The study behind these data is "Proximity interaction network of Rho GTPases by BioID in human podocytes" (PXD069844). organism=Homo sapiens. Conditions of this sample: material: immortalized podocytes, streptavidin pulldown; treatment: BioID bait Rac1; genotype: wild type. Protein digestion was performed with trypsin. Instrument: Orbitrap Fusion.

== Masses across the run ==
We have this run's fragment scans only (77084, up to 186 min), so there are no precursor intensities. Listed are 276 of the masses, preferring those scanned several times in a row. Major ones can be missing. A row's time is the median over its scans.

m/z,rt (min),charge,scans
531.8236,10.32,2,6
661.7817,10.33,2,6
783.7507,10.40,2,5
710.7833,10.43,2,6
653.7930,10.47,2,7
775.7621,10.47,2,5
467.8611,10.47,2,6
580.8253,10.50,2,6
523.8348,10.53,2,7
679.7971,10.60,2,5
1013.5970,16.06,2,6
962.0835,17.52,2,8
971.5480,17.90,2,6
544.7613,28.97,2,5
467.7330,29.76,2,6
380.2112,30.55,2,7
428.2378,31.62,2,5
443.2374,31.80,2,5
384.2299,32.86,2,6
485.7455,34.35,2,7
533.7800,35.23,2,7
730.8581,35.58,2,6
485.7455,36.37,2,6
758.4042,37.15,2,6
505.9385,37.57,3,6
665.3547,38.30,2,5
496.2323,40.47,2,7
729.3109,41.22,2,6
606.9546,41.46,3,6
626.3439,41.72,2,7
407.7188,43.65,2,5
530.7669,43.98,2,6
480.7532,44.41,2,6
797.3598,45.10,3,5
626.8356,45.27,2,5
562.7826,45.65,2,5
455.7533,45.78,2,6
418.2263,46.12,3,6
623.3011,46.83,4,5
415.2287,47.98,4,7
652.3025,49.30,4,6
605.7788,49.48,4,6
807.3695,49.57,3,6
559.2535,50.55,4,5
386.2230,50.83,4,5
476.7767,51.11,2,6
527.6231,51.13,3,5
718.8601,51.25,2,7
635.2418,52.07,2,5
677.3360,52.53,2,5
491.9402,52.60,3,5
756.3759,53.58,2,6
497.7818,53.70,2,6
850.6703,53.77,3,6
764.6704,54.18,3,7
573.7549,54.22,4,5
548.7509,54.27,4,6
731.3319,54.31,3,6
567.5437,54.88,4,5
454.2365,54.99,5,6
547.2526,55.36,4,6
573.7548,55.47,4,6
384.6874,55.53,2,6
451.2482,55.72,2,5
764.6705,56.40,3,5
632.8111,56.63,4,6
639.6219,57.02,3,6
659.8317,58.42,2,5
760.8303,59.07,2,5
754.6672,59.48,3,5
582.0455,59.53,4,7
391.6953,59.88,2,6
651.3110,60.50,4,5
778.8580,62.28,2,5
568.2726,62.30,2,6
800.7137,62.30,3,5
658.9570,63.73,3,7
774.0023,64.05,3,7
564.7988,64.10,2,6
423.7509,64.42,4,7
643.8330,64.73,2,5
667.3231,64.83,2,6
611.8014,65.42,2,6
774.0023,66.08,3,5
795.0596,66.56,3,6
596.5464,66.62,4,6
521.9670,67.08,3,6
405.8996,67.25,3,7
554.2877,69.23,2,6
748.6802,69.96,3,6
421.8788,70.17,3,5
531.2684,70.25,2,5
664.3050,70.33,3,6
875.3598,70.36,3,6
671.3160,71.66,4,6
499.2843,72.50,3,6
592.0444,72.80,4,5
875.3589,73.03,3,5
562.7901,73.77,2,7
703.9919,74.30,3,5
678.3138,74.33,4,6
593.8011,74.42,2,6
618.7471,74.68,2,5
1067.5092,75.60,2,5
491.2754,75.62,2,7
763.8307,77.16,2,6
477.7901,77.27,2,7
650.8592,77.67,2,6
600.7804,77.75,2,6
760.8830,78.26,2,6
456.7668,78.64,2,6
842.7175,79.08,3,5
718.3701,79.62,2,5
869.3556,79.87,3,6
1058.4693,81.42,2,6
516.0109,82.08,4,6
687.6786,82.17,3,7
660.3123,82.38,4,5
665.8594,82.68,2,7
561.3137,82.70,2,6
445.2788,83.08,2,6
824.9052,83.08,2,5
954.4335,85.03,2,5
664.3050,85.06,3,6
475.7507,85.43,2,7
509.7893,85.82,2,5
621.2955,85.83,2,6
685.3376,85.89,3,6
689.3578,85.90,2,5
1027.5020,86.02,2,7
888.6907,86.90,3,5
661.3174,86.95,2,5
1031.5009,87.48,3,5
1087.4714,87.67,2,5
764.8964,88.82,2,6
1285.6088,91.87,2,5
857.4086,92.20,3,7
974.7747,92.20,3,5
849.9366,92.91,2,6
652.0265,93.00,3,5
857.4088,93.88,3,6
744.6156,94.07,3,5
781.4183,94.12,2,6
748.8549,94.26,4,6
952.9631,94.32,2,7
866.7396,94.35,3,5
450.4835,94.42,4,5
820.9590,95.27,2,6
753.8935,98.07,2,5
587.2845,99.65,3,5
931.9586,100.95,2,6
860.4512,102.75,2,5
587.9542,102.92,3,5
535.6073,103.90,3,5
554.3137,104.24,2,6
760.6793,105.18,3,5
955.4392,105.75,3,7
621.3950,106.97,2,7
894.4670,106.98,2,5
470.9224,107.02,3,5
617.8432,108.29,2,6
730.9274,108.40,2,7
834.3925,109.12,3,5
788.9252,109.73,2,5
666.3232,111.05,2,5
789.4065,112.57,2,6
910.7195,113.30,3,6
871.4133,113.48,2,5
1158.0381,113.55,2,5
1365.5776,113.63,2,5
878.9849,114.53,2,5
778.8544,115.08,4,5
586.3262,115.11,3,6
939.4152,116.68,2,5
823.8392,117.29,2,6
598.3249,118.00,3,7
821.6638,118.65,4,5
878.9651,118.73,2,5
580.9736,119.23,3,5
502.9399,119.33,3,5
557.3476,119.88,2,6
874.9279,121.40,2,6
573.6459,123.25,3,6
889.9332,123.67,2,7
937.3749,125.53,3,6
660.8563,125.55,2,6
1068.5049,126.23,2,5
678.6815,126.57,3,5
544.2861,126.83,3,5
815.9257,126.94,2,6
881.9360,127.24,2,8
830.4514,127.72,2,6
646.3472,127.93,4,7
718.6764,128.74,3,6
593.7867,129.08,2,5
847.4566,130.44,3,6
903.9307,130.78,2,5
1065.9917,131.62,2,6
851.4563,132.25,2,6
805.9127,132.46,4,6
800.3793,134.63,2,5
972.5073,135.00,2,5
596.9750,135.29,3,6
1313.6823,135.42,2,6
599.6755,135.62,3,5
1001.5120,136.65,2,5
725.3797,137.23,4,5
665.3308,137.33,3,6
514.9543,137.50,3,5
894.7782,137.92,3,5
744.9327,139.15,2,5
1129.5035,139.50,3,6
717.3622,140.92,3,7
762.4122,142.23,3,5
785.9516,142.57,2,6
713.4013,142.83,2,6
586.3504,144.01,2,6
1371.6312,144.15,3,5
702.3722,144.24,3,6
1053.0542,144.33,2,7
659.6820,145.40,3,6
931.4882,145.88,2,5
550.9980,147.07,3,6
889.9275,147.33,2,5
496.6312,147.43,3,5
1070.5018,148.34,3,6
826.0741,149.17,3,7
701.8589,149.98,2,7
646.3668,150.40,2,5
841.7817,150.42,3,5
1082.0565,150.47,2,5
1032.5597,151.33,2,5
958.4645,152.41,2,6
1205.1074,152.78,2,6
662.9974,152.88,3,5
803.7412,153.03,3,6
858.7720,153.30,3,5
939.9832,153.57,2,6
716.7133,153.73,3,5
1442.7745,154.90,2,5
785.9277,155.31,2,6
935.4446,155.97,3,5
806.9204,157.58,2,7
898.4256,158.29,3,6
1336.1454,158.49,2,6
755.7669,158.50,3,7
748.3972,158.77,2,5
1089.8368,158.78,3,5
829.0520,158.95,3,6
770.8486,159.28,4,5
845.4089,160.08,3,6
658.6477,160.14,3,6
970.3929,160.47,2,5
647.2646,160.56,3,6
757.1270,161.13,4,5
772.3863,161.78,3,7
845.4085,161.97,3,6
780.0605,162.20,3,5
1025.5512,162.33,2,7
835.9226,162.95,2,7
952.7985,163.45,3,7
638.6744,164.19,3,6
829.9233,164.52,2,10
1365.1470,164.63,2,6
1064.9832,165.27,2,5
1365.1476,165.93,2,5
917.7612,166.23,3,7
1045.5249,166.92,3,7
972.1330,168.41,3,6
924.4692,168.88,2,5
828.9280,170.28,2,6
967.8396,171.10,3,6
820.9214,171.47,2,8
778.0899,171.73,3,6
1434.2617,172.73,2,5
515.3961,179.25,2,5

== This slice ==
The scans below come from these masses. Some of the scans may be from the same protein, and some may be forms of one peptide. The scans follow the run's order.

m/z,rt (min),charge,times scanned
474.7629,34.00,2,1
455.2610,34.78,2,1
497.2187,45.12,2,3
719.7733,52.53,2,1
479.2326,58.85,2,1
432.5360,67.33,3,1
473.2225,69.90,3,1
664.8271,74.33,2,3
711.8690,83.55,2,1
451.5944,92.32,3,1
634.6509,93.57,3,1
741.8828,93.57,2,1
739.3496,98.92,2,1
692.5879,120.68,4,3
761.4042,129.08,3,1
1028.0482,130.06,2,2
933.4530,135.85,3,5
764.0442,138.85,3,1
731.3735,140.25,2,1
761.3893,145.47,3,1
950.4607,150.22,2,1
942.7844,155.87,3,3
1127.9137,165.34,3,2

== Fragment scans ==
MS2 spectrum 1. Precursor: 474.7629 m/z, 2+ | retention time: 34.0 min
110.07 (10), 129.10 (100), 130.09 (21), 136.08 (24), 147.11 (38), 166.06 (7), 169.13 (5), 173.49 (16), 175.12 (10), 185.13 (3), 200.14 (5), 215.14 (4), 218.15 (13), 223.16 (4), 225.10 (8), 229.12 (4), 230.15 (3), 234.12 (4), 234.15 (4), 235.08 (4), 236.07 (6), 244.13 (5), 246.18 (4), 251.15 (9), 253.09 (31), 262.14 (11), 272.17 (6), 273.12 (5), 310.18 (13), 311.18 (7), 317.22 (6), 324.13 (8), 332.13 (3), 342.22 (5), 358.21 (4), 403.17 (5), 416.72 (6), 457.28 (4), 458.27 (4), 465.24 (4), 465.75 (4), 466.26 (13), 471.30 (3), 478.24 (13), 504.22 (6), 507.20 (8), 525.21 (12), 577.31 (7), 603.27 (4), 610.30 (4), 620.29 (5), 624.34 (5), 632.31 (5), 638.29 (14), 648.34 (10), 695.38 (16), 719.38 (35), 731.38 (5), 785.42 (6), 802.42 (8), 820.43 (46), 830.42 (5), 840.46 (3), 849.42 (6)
Proposed sequence: KTAAVC(cm)VAK
Estimated probability: 99%
Competing matches: none
From: AP-2 complex subunit beta (AP2B1, P63010) (or a close relative)
Explained peaks:
* 129.10 = y1-H2O
* 820.43 = y8
* 147.11 = y1
* 719.38 = y7
* 130.09 = y1-NH3
* 466.26 = precursor-NH3 2+
* 218.15 = y2
* 478.24 = y4
* 648.34 = y6
* 802.42 = b8
* 577.31 = y5
* 317.22 = y3
* 403.17 = internal-AAVC(cm)
* 244.13 = internal-TAA
* 200.14 = y2-H2O
* 731.38 = b7
* 632.31 = b6
* 332.13 = internal-AVC(cm)
* 230.15 = b2
* 471.30 = b5

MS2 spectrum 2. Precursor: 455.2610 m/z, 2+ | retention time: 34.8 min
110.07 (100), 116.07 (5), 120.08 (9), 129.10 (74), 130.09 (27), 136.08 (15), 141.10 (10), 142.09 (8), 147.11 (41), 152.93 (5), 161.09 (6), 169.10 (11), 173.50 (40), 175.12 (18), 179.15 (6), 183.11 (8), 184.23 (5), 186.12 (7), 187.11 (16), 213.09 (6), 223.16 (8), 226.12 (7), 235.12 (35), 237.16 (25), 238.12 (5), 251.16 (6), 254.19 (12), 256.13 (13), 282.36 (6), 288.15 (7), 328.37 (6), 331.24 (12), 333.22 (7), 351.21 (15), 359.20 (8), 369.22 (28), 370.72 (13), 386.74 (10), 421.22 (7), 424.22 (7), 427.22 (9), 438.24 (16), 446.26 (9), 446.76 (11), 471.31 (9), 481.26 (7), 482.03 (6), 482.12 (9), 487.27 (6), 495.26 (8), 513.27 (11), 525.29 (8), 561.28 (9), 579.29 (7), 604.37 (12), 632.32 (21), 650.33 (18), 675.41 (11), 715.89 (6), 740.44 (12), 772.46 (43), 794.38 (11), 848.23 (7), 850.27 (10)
Proposed sequence: HPASSVALK
Estimated probability: 99%
Competing matches: none
From: Disintegrin and metalloproteinase domain-containing protein 8 (ADAM8, P78325)
Explained peaks:
* 110.07 = imm(H)
* 129.10 = y1-H2O
* 772.46 = y8
* 147.11 = y1
* 235.12 = b2
* 130.09 = y1-NH3
* 632.32 = b7-H2O
* 650.33 = b7
* 256.13 = internal-PAS
* 604.37 = y6
* 331.24 = y3
* 675.41 = y7
* 513.27 = internal-PASSVA
* 446.76 = precursor-NH3 2+
* 386.74 = y8 2+
* 446.26 = precursor-H2O 2+
* 561.28 = b6-H2O
* 288.15 = b3-H2O
* 579.29 = b6
* 238.12 = internal-PAS-H2O

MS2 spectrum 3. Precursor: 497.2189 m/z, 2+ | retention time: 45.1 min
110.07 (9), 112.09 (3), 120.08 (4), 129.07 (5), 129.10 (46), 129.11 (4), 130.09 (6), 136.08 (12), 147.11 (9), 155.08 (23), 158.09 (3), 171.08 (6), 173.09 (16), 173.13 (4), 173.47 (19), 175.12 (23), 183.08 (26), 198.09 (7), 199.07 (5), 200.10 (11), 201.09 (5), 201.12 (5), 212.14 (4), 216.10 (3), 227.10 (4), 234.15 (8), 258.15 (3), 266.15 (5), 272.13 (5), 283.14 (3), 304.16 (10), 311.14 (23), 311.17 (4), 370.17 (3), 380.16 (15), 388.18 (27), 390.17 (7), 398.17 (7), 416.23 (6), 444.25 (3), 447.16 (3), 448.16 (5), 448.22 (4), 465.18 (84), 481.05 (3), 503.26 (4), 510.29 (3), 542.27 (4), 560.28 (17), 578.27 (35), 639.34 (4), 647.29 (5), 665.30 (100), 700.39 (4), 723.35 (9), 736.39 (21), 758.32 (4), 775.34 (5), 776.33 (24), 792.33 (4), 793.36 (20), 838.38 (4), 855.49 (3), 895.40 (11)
Proposed sequence: EAQSIC(cm)ER
Estimated probability: 99%
Competing matches: none
From: AP-2 complex subunit beta (AP2B1, P63010) (or a close relative)
Explained peaks:
* 665.30 = y5
* 465.18 = y3
* 578.27 = y4
* 388.18 = y6-H2O 2+
* 183.08 = b2-H2O
* 776.33 = y6-NH3
* 175.12 = y1
* 311.14 = b3-H2O
* 793.36 = y6
* 173.09 = a2
* 200.10 = internal-AQ
* 304.16 = y2
* 398.17 = b4-H2O
* 198.09 = internal-QS-H2O
* 448.16 = y3-NH3
* 201.09 = b2
* 201.12 = internal-SI
* 647.29 = y5-H2O
* 173.13 = internal-SI-CO
* 129.11 = imm(R)
* 216.10 = internal-QS
* 447.16 = y3-H2O
* 112.09 = imm(R-NH3)
* 158.09 = y1-NH3

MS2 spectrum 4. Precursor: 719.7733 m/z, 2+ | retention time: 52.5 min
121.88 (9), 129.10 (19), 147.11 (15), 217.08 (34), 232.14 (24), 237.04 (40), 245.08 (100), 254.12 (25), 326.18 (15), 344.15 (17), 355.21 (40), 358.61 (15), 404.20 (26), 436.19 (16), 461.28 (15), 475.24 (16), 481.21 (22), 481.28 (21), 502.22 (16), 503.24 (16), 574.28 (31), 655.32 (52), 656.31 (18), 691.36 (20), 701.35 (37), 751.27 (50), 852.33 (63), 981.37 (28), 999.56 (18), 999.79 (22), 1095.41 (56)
Proposed sequence: DEVNETC(cm)GEGDGR
Estimated probability: 99%
Competing matches: none
From: Arf-GAP with GTPase, ANK repeat and PH domain-containing protein 1 (AGAP1, Q9UPQ3)
Explained peaks:
* 245.08 = b2
* 852.33 = y8
* 1095.41 = y10
* 751.27 = y7
* 217.08 = a2
* 981.37 = y9
* 404.20 = y4
* 232.14 = y2
* 344.15 = b3

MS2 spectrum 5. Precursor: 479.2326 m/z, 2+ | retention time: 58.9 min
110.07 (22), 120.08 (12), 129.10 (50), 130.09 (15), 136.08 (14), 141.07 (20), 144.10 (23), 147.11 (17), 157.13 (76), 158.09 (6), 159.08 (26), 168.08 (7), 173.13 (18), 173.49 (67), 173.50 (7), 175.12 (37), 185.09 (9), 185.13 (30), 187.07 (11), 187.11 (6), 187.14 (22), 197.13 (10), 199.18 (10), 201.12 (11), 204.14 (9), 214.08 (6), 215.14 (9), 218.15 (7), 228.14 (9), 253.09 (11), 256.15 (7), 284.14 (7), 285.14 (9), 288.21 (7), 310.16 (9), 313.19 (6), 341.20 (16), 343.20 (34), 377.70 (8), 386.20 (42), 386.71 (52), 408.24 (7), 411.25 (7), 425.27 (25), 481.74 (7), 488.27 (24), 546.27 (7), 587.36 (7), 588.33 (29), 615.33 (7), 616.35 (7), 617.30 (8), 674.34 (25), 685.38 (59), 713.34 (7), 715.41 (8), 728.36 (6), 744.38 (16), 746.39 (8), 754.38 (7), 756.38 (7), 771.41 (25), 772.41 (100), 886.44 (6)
Proposed sequence: GEPWFHGK
Estimated probability: 99%
Competing matches: none
From: SHC-transforming protein 1 (SHC1, P29353)
Explained peaks:
* 129.10 = y1-H2O
* 386.20 = y6 2+
* 159.08 = a2
* 674.34 = y5
* 771.41 = y6
* 488.27 = y4
* 110.07 = imm(H)
* 147.11 = y1
* 341.20 = y3
* 130.09 = y1-NH3
* 120.08 = imm(F)
* 187.07 = b2
* 204.14 = y2
* 754.38 = y6-NH3
* 187.11 = y2-NH3
Likely co-fragmented peptide: AISPYHLR (2+), giving y1 175.12, b2 185.13, y2 288.21, y3 425.27, y4 588.33, y5 685.38, y6 772.41

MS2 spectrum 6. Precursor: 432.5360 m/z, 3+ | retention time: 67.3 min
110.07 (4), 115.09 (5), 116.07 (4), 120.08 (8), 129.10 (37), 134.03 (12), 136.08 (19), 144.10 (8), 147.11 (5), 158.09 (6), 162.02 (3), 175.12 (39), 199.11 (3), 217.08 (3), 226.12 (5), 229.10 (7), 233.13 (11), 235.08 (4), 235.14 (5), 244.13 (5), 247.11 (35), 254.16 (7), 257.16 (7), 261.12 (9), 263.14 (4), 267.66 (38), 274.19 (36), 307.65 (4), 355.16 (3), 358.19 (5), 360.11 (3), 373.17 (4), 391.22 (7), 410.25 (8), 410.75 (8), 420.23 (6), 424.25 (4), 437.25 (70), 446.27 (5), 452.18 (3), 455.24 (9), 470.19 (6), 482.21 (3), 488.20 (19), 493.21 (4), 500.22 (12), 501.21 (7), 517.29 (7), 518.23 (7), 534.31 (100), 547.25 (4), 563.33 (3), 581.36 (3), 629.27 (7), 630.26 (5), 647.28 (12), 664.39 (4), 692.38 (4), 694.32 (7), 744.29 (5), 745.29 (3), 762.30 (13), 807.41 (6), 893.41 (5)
Proposed sequence: C(cm)LKDEDPYVR
Estimated probability: 99%
Competing matches: none
From: AP-2 complex subunit beta (AP2B1, P63010) (or a close relative)
Explained peaks:
* 534.31 = y4
* 437.25 = y3
* 175.12 = y1
* 267.66 = y4 2+
* 274.19 = y2
* 247.11 = a2
* 136.08 = imm(Y)
* 488.20 = internal-KDED
* 762.30 = b6
* 647.28 = b5
* 134.03 = a1
* 500.22 = b4-H2O
* 233.13 = internal-PY-CO
* 261.12 = internal-PY
* 518.23 = b4
* 257.16 = y2-NH3
* 501.21 = b4-NH3
* 517.29 = y4-NH3
* 629.27 = b5-H2O
* 420.23 = y3-NH3
* 158.09 = y1-NH3
* 235.14 = internal-YV-CO
* 744.29 = b6-H2O
* 630.26 = b5-NH3
* 244.13 = internal-KD
* 893.41 = y7
* 373.17 = internal-KDE
* 263.14 = internal-YV
* 745.29 = b6-NH3
* 360.11 = internal-DED
* 355.16 = internal-KDE-H2O

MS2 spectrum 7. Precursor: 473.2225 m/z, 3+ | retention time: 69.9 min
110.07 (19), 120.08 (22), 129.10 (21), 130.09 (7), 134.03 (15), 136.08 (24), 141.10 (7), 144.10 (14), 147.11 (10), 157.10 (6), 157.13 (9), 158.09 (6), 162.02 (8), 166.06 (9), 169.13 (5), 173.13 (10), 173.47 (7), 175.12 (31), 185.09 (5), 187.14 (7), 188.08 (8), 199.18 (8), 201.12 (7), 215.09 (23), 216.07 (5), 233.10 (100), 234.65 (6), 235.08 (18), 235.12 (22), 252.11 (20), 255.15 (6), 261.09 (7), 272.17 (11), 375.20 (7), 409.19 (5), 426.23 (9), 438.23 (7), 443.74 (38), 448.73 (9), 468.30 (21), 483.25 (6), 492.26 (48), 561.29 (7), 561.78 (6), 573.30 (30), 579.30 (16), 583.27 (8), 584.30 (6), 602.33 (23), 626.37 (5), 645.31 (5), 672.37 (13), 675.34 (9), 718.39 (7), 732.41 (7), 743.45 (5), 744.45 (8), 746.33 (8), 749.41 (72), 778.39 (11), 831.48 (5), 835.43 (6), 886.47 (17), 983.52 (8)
Proposed sequence: C(cm)VSSPHFQVAER
Estimated probability: 99%
Competing matches: none
From: Serine/threonine-protein phosphatase 2A 56 kDa regulatory subunit delta isoform (PPP2R5D, Q14738) (or a close relative)
Explained peaks:
* 233.10 = a2
* 749.41 = y6
* 492.26 = y8 2+
* 443.74 = y7 2+
* 175.12 = y1
* 602.33 = y5
* 120.08 = imm(F)
* 235.12 = internal-PH
* 110.07 = imm(H)
* 886.47 = y7
* 579.30 = y10 2+
* 134.03 = a1
* 983.52 = y8
* 261.09 = b2
* 375.20 = y3
* 157.10 = internal-SP-CO
* 483.25 = y8-H2O 2+
* 158.09 = y1-NH3
* 409.19 = internal-SSPH
* 185.09 = internal-SP

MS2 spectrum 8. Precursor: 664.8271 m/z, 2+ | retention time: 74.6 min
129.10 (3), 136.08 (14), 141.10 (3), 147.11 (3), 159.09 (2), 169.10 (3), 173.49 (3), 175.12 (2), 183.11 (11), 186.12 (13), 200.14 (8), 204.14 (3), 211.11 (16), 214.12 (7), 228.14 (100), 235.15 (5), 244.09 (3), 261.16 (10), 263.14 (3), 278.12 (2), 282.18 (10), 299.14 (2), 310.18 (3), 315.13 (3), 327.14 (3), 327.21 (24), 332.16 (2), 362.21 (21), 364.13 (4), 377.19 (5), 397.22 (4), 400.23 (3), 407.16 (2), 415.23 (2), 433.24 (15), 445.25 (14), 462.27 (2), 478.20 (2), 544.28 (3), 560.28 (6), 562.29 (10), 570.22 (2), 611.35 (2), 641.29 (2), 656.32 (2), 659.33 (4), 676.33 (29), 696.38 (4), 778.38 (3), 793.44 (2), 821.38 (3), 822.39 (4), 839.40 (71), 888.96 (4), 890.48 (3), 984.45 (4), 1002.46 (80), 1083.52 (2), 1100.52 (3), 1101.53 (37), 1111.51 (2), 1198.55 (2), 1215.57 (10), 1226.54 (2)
Proposed sequence: INVYYNEATGGK
Estimated probability: 99%
Competing matches: none
From: Tubulin beta-4B chain (TUBB4B, P68371)
Explained peaks:
* 228.14 = b2
* 1002.46 = y9
* 839.40 = y8
* 1101.53 = y10
* 676.33 = y7
* 327.21 = b3
* 362.21 = y4
* 211.11 = b2-NH3
* 433.24 = y5
* 136.08 = imm(Y)
* 186.12 = y2-H2O
* 1215.57 = y11
* 261.16 = y3
* 562.29 = y6
* 200.14 = a2
* 214.12 = internal-NV
* 235.15 = internal-VY-CO
* 377.19 = internal-NVY
* 984.45 = y9-H2O
* 263.14 = internal-VY
* 129.10 = y1-H2O
* 315.13 = internal-NEA
* 204.14 = y2
* 544.28 = y6-H2O
* 327.14 = internal-YY
* 147.11 = y1
* 244.09 = internal-NE
* 821.38 = y8-H2O
* 310.18 = b3-NH3
* 407.16 = internal-YNE
* 478.20 = internal-YNEA
* 1083.52 = y10-H2O
* 299.14 = internal-YY-CO
* 570.22 = internal-YYNE
* 278.12 = internal-YN
* 1198.55 = y11-NH3
* 656.32 = precursor-NH3 2+
* 415.23 = y5-H2O

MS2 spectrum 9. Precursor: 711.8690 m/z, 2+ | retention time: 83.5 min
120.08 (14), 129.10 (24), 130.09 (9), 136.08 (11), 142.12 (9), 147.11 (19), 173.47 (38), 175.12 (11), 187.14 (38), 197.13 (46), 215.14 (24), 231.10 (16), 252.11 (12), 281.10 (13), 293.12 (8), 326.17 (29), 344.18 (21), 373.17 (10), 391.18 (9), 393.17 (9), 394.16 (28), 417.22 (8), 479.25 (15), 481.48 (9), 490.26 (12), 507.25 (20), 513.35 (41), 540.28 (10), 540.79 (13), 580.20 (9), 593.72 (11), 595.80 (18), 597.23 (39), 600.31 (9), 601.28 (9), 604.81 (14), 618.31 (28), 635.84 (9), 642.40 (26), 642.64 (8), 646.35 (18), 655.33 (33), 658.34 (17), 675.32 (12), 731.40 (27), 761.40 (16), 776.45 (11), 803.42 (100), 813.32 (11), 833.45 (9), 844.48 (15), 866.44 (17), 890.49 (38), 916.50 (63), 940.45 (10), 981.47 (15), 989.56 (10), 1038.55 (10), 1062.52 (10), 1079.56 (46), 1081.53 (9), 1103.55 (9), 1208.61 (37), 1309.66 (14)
Proposed sequence: ITEYLC(cm)EPLRK
Estimated probability: 99%
Competing matches: none
From: AP-2 complex subunit beta (AP2B1, P63010) (or a close relative)
Explained peaks:
* 803.42 = y6
* 916.50 = y7
* 1079.56 = y8
* 197.13 = b2-H2O
* 513.35 = y4
* 187.14 = a2
* 1208.61 = y9
* 655.33 = y10 2+
* 326.17 = b3-H2O
* 394.16 = internal-TEY
* 642.40 = y5
* 129.10 = y1-H2O
* 215.14 = b2
* 344.18 = b3
* 507.25 = b4
* 147.11 = y1
* 595.80 = y9-H2O 2+
* 231.10 = internal-TE
* 479.25 = a4
* 604.81 = y9 2+
* 1309.66 = y10
* 136.08 = imm(Y)
* 540.28 = y8 2+
* 130.09 = y1-NH3
* 293.12 = internal-EY

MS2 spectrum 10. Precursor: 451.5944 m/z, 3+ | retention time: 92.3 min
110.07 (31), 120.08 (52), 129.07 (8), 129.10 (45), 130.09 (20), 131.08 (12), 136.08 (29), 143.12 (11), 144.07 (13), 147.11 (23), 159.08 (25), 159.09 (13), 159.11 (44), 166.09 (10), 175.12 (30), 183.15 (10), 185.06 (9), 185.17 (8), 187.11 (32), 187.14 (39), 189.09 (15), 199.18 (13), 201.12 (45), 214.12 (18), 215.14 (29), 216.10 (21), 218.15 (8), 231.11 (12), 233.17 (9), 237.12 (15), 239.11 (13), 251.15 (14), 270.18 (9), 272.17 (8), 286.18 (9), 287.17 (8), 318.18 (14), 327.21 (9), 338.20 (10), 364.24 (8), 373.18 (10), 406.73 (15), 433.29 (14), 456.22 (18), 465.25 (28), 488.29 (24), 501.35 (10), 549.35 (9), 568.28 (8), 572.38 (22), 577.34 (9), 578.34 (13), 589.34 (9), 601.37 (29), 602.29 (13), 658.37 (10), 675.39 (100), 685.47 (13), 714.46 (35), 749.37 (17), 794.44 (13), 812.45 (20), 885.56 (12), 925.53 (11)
Proposed sequence: TGGVLLHPIFGGGK
Estimated probability: 99%
Competing matches: none
From: Transcription initiation factor TFIID subunit 2 (TAF2, Q6P1X5)
Explained peaks:
* 675.39 = y7
* 120.08 = imm(F)
* 129.10 = y1-H2O
* 187.11 = y2-NH3
* 110.07 = imm(H)
* 465.25 = y5
* 159.08 = b2
* 147.11 = y1
* 216.10 = b3
* 130.09 = y1-NH3
* 812.45 = y8
* 214.12 = internal-GGV
* 406.73 = y8 2+
* 318.18 = y4
* 578.34 = y6
* 131.08 = y3 2+
* 925.53 = y9
* 338.20 = y7 2+
* 658.37 = y7-NH3
* 327.21 = internal-GGVL
* 589.34 = y12-NH3 2+
* 270.18 = internal-GVL
* 364.24 = internal-LLH

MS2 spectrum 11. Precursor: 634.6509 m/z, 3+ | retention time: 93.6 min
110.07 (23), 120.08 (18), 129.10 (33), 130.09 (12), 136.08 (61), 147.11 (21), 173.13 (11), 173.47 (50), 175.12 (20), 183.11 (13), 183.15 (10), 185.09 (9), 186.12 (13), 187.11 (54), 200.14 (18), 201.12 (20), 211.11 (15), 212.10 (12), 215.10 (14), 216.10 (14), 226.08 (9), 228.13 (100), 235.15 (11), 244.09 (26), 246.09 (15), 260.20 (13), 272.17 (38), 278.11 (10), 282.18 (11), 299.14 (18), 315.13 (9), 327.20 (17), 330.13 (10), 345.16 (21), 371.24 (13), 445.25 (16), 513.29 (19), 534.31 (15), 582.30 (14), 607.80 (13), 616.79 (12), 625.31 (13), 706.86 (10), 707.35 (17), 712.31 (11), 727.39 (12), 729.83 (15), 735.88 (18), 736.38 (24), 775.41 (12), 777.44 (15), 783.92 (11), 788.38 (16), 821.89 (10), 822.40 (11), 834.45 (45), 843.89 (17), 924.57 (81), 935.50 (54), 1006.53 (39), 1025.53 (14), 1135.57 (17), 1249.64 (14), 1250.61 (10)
Compared with scan 8, this peptide measures about 573.29 Da heavier. Recurring here: scan 8's b2 and b3. Shifted by that mass: scan 8's y2 to 777.44 (y6 here), y3 to 834.45 (y7 here), y4 to 935.50 (y8 here), y5 to 1006.53 (y9 here), y6 to 1135.57 (y10 here).
Proposed sequence: INVYYNEATGGK(cm)YVPR
Estimated probability: 75%
Competing matches: none
From: Tubulin beta-4B chain (TUBB4B, P68371), if the peptide is right
Explained peaks:
* 228.13 = b2
* 136.08 = imm(Y)
* 935.50 = y8
* 834.45 = y7
* 1006.53 = y9
* 272.17 = y2
* 175.12 = y1
* 200.14 = a2
* 327.20 = b3
* 1135.57 = y10
* 788.38 = y13 2+
* 534.31 = y4
* 777.44 = y6
* 211.11 = b2-NH3
* 216.10 = internal-TGG
* 1249.64 = y11
* 625.31 = y11 2+
* 371.24 = y3
* 186.12 = y3 2+
* 315.13 = internal-NEA

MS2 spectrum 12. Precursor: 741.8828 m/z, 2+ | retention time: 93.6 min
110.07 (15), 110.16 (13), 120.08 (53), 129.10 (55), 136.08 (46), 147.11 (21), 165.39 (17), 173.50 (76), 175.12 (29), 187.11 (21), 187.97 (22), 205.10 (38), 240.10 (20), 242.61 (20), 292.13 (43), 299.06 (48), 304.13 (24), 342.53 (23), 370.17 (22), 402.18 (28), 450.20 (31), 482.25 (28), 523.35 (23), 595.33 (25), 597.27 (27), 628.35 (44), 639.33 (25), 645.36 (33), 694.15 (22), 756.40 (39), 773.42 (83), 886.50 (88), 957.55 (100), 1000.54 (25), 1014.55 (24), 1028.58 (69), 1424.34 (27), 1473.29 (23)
Proposed sequence: FGSYAAIQENALAK
Estimated probability: 99%
Competing matches: none
From: Phospholipase D1 (PLD1, Q13393)
Explained peaks:
* 957.55 = y9
* 886.50 = y8
* 773.42 = y7
* 1028.58 = y10
* 129.10 = y1-H2O
* 120.08 = imm(F)
* 136.08 = imm(Y)
* 292.13 = b3
* 756.40 = y7-NH3
* 205.10 = b2
* 645.36 = y6
* 597.27 = b6
* 147.11 = y1

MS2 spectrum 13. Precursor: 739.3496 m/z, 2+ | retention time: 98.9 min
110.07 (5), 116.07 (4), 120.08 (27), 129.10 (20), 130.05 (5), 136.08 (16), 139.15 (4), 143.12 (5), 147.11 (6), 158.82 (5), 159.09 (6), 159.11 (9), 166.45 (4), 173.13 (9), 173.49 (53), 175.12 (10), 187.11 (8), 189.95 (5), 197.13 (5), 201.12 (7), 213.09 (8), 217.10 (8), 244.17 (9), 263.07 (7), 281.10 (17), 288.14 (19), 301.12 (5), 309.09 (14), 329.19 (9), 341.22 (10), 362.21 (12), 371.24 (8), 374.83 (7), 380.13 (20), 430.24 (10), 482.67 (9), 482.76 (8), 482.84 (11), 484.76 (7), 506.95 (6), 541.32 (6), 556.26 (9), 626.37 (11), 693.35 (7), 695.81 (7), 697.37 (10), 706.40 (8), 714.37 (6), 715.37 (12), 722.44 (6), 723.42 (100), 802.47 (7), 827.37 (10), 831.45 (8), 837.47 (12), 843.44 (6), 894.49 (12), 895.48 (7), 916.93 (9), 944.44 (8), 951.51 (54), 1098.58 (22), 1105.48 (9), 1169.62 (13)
Proposed sequence: FC(cm)AFGGNPPVTGPR
Estimated probability: 99%
Competing matches: none
From: DNA-directed RNA polymerase I subunit RPA34 (POLR1G, O15446)
Explained peaks:
* 723.42 = y7
* 951.51 = y10
* 120.08 = imm(F)
* 1098.58 = y11
* 380.13 = b3
* 281.10 = a2
* 309.09 = b2
* 1169.62 = y12
* 362.21 = y7 2+
* 837.47 = y8
* 894.49 = y9
* 626.37 = y6
* 175.12 = y1
* 430.24 = y4
* 173.13 = internal-VT-CO
* 329.19 = y3
* 706.40 = y7-NH3
* 201.12 = internal-VT
* 197.13 = internal-PV

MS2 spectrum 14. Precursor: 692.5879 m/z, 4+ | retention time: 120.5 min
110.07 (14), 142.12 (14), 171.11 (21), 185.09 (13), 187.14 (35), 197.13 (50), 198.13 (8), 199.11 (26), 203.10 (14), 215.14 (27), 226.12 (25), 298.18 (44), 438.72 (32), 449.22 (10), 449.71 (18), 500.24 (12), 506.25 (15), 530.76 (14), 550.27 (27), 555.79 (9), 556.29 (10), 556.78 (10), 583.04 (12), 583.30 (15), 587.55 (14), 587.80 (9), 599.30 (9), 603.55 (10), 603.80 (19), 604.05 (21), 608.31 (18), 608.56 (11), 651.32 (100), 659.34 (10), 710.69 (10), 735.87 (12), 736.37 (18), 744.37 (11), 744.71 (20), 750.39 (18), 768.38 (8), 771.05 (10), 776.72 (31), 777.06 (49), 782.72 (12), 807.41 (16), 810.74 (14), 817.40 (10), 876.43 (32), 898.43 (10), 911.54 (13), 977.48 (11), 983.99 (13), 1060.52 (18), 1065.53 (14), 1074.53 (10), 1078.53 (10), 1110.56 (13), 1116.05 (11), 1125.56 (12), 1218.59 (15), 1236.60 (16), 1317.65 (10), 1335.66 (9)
Proposed sequence: no confident match

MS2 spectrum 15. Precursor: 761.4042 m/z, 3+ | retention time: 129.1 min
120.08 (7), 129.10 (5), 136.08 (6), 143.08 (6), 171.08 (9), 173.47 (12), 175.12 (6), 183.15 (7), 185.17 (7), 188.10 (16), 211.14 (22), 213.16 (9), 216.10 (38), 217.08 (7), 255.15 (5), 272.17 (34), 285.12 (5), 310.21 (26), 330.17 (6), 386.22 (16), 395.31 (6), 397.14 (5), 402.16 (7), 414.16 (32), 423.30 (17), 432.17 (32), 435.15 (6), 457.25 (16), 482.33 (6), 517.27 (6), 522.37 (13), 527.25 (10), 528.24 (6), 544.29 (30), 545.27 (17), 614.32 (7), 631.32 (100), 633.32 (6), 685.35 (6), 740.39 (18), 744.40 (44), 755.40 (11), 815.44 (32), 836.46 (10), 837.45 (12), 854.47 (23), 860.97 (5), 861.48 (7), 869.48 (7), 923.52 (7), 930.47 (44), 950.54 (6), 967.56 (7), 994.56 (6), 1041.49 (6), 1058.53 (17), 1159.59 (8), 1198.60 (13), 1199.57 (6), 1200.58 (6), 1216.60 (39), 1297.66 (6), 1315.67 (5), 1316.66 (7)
Proposed sequence: NTSEIPLVLVGTQDAISSANPR
Estimated probability: 99%
Competing matches: none
From: Arf-GAP with GTPase, ANK repeat and PH domain-containing protein 1 (AGAP1, Q9UPQ3)
Explained peaks:
* 631.32 = y6
* 930.47 = y9
* 744.40 = y7
* 1216.60 = y12
* 216.10 = b2
* 272.17 = y2
* 414.16 = b4-H2O
* 815.44 = y8
* 432.17 = b4
* 544.29 = y5
* 310.21 = internal-PLV
* 854.47 = b8
* 211.14 = internal-IP
* 423.30 = internal-IPLV
* 545.27 = b5
* 1058.53 = y10
* 188.10 = a2
* 457.25 = y4
* 386.22 = y3
* 522.37 = internal-PLVLV
* 1198.60 = y12-H2O
* 837.45 = b8-NH3
* 755.40 = b7
* 836.46 = b8-H2O
* 527.25 = b5-H2O
* 213.16 = internal-LV
* 1159.59 = y11
* 185.17 = internal-LV-CO
* 402.16 = internal-GTQD
* 967.56 = b9
* 183.15 = internal-IP-CO
* 869.48 = y17 2+
* 217.08 = internal-SE
* 1297.66 = y13-H2O
* 330.17 = internal-SEI
* 175.12 = y1
* 950.54 = b9-NH3
* 1041.49 = y10-NH3
* 1200.58 = y12-NH3 M+1
* 1199.57 = y12-NH3
* 1315.67 = y13
* 255.15 = y2-NH3
* 860.97 = y17-NH3 2+
* 285.12 = b3-H2O

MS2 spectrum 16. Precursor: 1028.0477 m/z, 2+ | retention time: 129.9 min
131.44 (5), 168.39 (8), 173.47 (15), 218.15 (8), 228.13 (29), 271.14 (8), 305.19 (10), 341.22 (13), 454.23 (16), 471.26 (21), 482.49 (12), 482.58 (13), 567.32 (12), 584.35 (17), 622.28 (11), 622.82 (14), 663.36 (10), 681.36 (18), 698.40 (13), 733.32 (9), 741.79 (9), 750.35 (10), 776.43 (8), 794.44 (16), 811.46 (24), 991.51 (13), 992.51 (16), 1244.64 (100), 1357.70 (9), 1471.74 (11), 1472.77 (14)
Proposed sequence: LNLSGVNLPGVLQQGC(cm)VSAK
Estimated probability: 99%
Competing matches: none
From: Ras-associated and pleckstrin homology domains-containing protein 1 (RAPH1, Q70E73)
Explained peaks:
* 1244.64 = y12
* 228.13 = b2
* 811.46 = b8
* 681.36 = b7-NH3
* 584.35 = b6
* 794.44 = b8-NH3
* 992.51 = y9 M+1
* 622.82 = y12 2+
* 341.22 = b3
* 991.51 = y9
* 567.32 = b6-NH3
* 1471.74 = y14
* 622.28 = y6
* 305.19 = y3
* 750.35 = y7
* 733.32 = y7-NH3
* 1357.70 = y13
* 271.14 = internal-GVN
* 218.15 = y2

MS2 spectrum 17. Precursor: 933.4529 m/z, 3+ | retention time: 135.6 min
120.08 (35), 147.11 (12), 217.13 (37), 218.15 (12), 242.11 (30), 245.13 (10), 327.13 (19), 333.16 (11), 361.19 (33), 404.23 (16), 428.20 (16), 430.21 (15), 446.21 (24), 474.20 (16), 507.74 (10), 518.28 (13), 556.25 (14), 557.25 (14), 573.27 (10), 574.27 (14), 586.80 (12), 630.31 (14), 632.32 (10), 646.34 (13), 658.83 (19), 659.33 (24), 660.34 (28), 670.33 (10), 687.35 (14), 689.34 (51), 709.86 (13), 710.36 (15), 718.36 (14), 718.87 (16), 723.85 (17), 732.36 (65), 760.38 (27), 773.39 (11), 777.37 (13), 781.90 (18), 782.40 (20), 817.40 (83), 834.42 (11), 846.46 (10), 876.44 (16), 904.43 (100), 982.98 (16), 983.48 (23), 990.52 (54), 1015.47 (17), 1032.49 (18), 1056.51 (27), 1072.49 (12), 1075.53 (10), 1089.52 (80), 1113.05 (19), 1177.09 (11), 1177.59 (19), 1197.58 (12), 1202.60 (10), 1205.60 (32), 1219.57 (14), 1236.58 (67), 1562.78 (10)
Proposed sequence: SGPFGQIFRPDNFVFGQSGAGNNWAK
Estimated probability: 99%
Competing matches: none
From: Tubulin beta-4B chain (TUBB4B, P68371) (or a close relative)
Explained peaks:
* 904.43 = y9
* 817.40 = y8
* 1089.52 = y11
* 1236.58 = y12
* 732.36 = b13 2+
* 990.52 = b9
* 689.34 = y6
* 217.13 = internal-PF-CO
* 120.08 = imm(F)
* 361.19 = internal-NFV
* 1205.60 = y22 2+
* 242.11 = b3
* 1056.51 = y19 2+
* 760.38 = y7
* 659.33 = y13-H2O 2+
* 446.21 = b5
* 983.48 = y18 2+ M+1
* 782.40 = b14 2+ M+1
* 1113.05 = y20 2+
* 658.83 = b12 2+
* 1177.59 = y21 2+ M+1
* 327.13 = internal-PDN
* 781.90 = b14 2+
* 1032.49 = y10
* 1015.47 = y10-NH3
* 723.85 = b13-NH3 2+
* 404.23 = y3
* 474.20 = internal-PDNF
* 428.20 = b5-H2O
* 982.98 = y18 2+
* 430.21 = internal-PFGQ
* 556.25 = b6-H2O
* 1219.57 = y12-NH3
* 687.35 = b7
* 557.25 = b6-NH3
* 574.27 = b6
* 518.28 = y4
* 1072.49 = y11-NH3
* 147.11 = y1
* 218.15 = y2
* 1177.09 = y21 2+
* 834.42 = b8
* 773.39 = b14-NH3 2+
* 333.16 = internal-FGQ
* 573.27 = internal-PDNFV
* 1562.78 = b14
* 1202.60 = b11
* 507.74 = y10-H2O 2+
* 632.32 = y5
* 670.33 = b7-NH3
* 245.13 = internal-PF

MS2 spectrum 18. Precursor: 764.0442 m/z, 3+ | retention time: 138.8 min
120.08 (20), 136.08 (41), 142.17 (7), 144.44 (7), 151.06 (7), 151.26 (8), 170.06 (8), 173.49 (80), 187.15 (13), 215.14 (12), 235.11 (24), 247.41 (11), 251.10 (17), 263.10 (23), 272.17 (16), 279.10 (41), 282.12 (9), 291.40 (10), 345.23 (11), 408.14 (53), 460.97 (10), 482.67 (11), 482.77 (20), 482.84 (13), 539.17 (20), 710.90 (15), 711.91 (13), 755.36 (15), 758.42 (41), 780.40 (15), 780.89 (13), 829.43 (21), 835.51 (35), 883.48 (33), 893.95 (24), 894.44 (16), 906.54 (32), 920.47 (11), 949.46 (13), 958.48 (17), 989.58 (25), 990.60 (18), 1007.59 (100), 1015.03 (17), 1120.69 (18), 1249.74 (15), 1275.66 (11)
Proposed sequence: DFLQEVC(cm)LRPSADPIFEPR
Estimated probability: 90%
Competing matches: none
From: Bromodomain adjacent to zinc finger domain protein 2A (BAZ2A, Q9UIF9)
Explained peaks:
* 758.42 = y6
* 893.95 = y15 2+
* 235.11 = a2
* 263.10 = b2
* 829.43 = y14 2+
* 120.08 = imm(F)
* 272.17 = y2
* 949.46 = y16-NH3 2+
Likely co-fragmented peptide: YDEITATYLLLGR (2+), giving b2 279.10, y3 345.23, b3 408.14, y7 835.51, y8 906.54, y9 1007.59

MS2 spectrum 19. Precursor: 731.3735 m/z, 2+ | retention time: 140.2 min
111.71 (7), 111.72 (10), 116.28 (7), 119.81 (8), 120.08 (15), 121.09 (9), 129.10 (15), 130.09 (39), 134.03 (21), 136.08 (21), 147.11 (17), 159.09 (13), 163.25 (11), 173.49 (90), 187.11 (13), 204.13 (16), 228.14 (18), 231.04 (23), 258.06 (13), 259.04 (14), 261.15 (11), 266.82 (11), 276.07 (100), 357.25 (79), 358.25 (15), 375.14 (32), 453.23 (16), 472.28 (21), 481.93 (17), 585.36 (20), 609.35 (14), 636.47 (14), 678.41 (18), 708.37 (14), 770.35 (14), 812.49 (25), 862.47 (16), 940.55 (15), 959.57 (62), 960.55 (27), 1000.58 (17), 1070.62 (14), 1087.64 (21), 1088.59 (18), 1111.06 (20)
Proposed sequence: C(cm)NVQFNLLDPLK
Estimated probability: 99%
Competing matches: none
From: Zinc finger protein 280C (ZNF280C, Q8ND82)
Explained peaks:
* 276.07 = b2
* 357.25 = y3
* 959.57 = y8
* 130.09 = y1-NH3
* 375.14 = b3
* 812.49 = y7
* 472.28 = y4
* 134.03 = a1
* 585.36 = y5
* 228.14 = internal-VQ
* 147.11 = y1
* 120.08 = imm(F)
* 129.10 = y1-H2O
* 259.04 = b2-NH3
* 258.06 = b2-H2O

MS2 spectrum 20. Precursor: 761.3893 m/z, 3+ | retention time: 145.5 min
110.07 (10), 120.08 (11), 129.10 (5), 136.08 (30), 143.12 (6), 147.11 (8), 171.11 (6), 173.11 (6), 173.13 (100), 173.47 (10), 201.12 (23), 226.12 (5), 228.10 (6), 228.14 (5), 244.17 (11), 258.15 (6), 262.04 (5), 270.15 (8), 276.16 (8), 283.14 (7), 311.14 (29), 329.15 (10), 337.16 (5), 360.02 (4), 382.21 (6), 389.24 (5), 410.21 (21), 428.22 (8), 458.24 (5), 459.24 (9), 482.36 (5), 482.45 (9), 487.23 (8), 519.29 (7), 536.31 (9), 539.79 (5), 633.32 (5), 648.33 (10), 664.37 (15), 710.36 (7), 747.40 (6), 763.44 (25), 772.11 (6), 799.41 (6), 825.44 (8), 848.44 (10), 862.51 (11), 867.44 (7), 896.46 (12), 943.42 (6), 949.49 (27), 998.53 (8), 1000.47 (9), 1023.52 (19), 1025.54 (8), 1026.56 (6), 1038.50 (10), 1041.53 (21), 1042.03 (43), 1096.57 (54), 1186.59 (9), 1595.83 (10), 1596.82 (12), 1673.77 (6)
Proposed sequence: SLSVYHPQLAYC(cm)VVQFLEK
Estimated probability: 99%
Competing matches: none
From: Serine/threonine-protein phosphatase 2A 56 kDa regulatory subunit delta isoform (PPP2R5D, Q14738) (or a close relative)
Explained peaks:
* 173.13 = a2
* 1042.03 = y17 2+ M+1
* 136.08 = imm(Y)
* 763.44 = y6
* 201.12 = b2
* 1041.53 = y17 2+
* 1023.52 = y8
* 664.37 = y5
* 862.51 = y7
* 120.08 = imm(F)
* 110.07 = imm(H)
* 1595.83 = y13
* 1186.59 = y9
* 536.31 = y4
* 270.15 = b3-H2O
* 1025.54 = b9
* 487.23 = internal-SVYH
* 147.11 = y1
* 276.16 = y2
* 519.29 = y4-NH3
* 258.15 = y2-H2O
* 389.24 = y3
* 539.79 = b10-H2O 2+
* 226.12 = internal-PQ
* 129.10 = y1-H2O
* 228.14 = internal-VQ

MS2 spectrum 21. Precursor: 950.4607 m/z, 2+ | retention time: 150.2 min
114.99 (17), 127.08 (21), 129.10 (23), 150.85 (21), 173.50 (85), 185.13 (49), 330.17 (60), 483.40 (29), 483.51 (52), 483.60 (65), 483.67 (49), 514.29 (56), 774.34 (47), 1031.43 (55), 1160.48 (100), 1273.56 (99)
Proposed sequence: LALTDILEQEQC(cm)FYR
Estimated probability: 90%
Competing matches: none
From: Transcription initiation factor TFIID subunit 2 (TAF2, Q6P1X5)
Explained peaks:
* 1160.48 = y8
* 1273.56 = y9
* 330.17 = internal-LTD
* 514.29 = b5
* 1031.43 = y7
* 185.13 = b2
* 774.34 = y5

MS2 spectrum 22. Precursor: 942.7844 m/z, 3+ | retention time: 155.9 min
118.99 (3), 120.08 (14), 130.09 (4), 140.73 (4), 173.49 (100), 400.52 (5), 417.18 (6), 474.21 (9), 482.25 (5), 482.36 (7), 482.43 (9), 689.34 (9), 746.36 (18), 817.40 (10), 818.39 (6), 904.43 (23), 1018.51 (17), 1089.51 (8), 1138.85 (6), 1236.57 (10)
Proposed sequence: (fo)-SGPFGQIFRPDNFVFGQSGAGNNWAK
Estimated probability: 35%
Competing matches: none
From: Tubulin beta-4B chain (TUBB4B, P68371) (or a close relative), if the peptide is right
Explained peaks:
* 904.43 = y9
* 746.36 = b13 2+
* 1018.51 = b9
* 120.08 = imm(F)
* 1236.57 = y12
* 817.40 = y8
* 689.34 = y6
* 474.21 = b5
* 1089.51 = y11
* 417.18 = b4
* 130.09 = y1-NH3

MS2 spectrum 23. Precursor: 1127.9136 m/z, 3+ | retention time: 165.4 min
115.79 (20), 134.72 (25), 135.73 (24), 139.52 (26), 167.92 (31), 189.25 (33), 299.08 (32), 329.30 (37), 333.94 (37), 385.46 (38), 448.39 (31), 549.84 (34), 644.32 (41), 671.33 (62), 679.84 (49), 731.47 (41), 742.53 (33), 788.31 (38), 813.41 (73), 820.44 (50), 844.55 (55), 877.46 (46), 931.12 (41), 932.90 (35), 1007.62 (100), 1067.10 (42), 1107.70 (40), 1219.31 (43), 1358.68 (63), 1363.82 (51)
Proposed sequence: none found

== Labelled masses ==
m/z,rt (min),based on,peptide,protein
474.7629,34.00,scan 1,KTAAVC(cm)VAK,AP2B1 (or a close relative)
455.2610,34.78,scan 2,HPASSVALK,ADAM8
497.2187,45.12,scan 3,EAQSIC(cm)ER,AP2B1 (or a close relative)
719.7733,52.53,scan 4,DEVNETC(cm)GEGDGR,AGAP1
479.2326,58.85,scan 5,GEPWFHGK,SHC1
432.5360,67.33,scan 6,C(cm)LKDEDPYVR,AP2B1 (or a close relative)
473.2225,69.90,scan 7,C(cm)VSSPHFQVAER,PPP2R5D (or a close relative)
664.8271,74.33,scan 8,INVYYNEATGGK,TUBB4B
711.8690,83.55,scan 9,ITEYLC(cm)EPLRK,AP2B1 (or a close relative)
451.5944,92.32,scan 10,TGGVLLHPIFGGGK,TAF2
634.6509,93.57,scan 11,INVYYNEATGGK(cm)YVPR (uncertain),"TUBB4B, if the peptide is right"
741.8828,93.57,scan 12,FGSYAAIQENALAK,PLD1
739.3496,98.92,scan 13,FC(cm)AFGGNPPVTGPR,POLR1G
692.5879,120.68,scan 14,unlabelled,-
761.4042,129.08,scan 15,NTSEIPLVLVGTQDAISSANPR,AGAP1
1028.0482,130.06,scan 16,LNLSGVNLPGVLQQGC(cm)VSAK,RAPH1
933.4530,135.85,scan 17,SGPFGQIFRPDNFVFGQSGAGNNWAK,TUBB4B (or a close relative)
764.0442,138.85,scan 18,DFLQEVC(cm)LRPSADPIFEPR,BAZ2A
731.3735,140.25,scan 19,C(cm)NVQFNLLDPLK,ZNF280C
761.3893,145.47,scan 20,SLSVYHPQLAYC(cm)VVQFLEK,PPP2R5D (or a close relative)
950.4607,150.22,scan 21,LALTDILEQEQC(cm)FYR,TAF2
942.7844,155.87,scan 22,(fo)-SGPFGQIFRPDNFVFGQSGAGNNWAK (only a guess),"TUBB4B (or a close relative), if the peptide is right"
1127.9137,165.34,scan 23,unlabelled,-

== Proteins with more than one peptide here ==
- Scans 1, 3, 6 and 9: 4 peptides of AP-2 complex subunit beta (AP2B1, P63010). These scans cover residues 118-147 and 236-243 of its 937 residues. Each could also come from a close relative.
- Scans 4 and 15: 2 peptides of Arf-GAP with GTPase, ANK repeat and PH domain-containing protein 1 (AGAP1, Q9UPQ3). These scans cover residues 167-188 and 758-770 of its 857 residues.
- Scans 7 and 20: 2 peptides of Serine/threonine-protein phosphatase 2A 56 kDa regulatory subunit delta isoform (PPP2R5D, Q14738). These scans cover residues 335-353 and 410-421 of its 602 residues. Each could also come from a close relative.
- Scans 8 and 17: 2 peptides of Tubulin beta-4B chain (TUBB4B, P68371). These scans cover residues 47-58 and 78-103 of its 445 residues. 1 of the peptides could also come from a close relative. Scans 11 and 22 may belong here too.
- Scans 10 and 21: 2 peptides of Transcription initiation factor TFIID subunit 2 (TAF2, Q6P1X5). These scans cover residues 409-422 and 679-693 of its 1199 residues.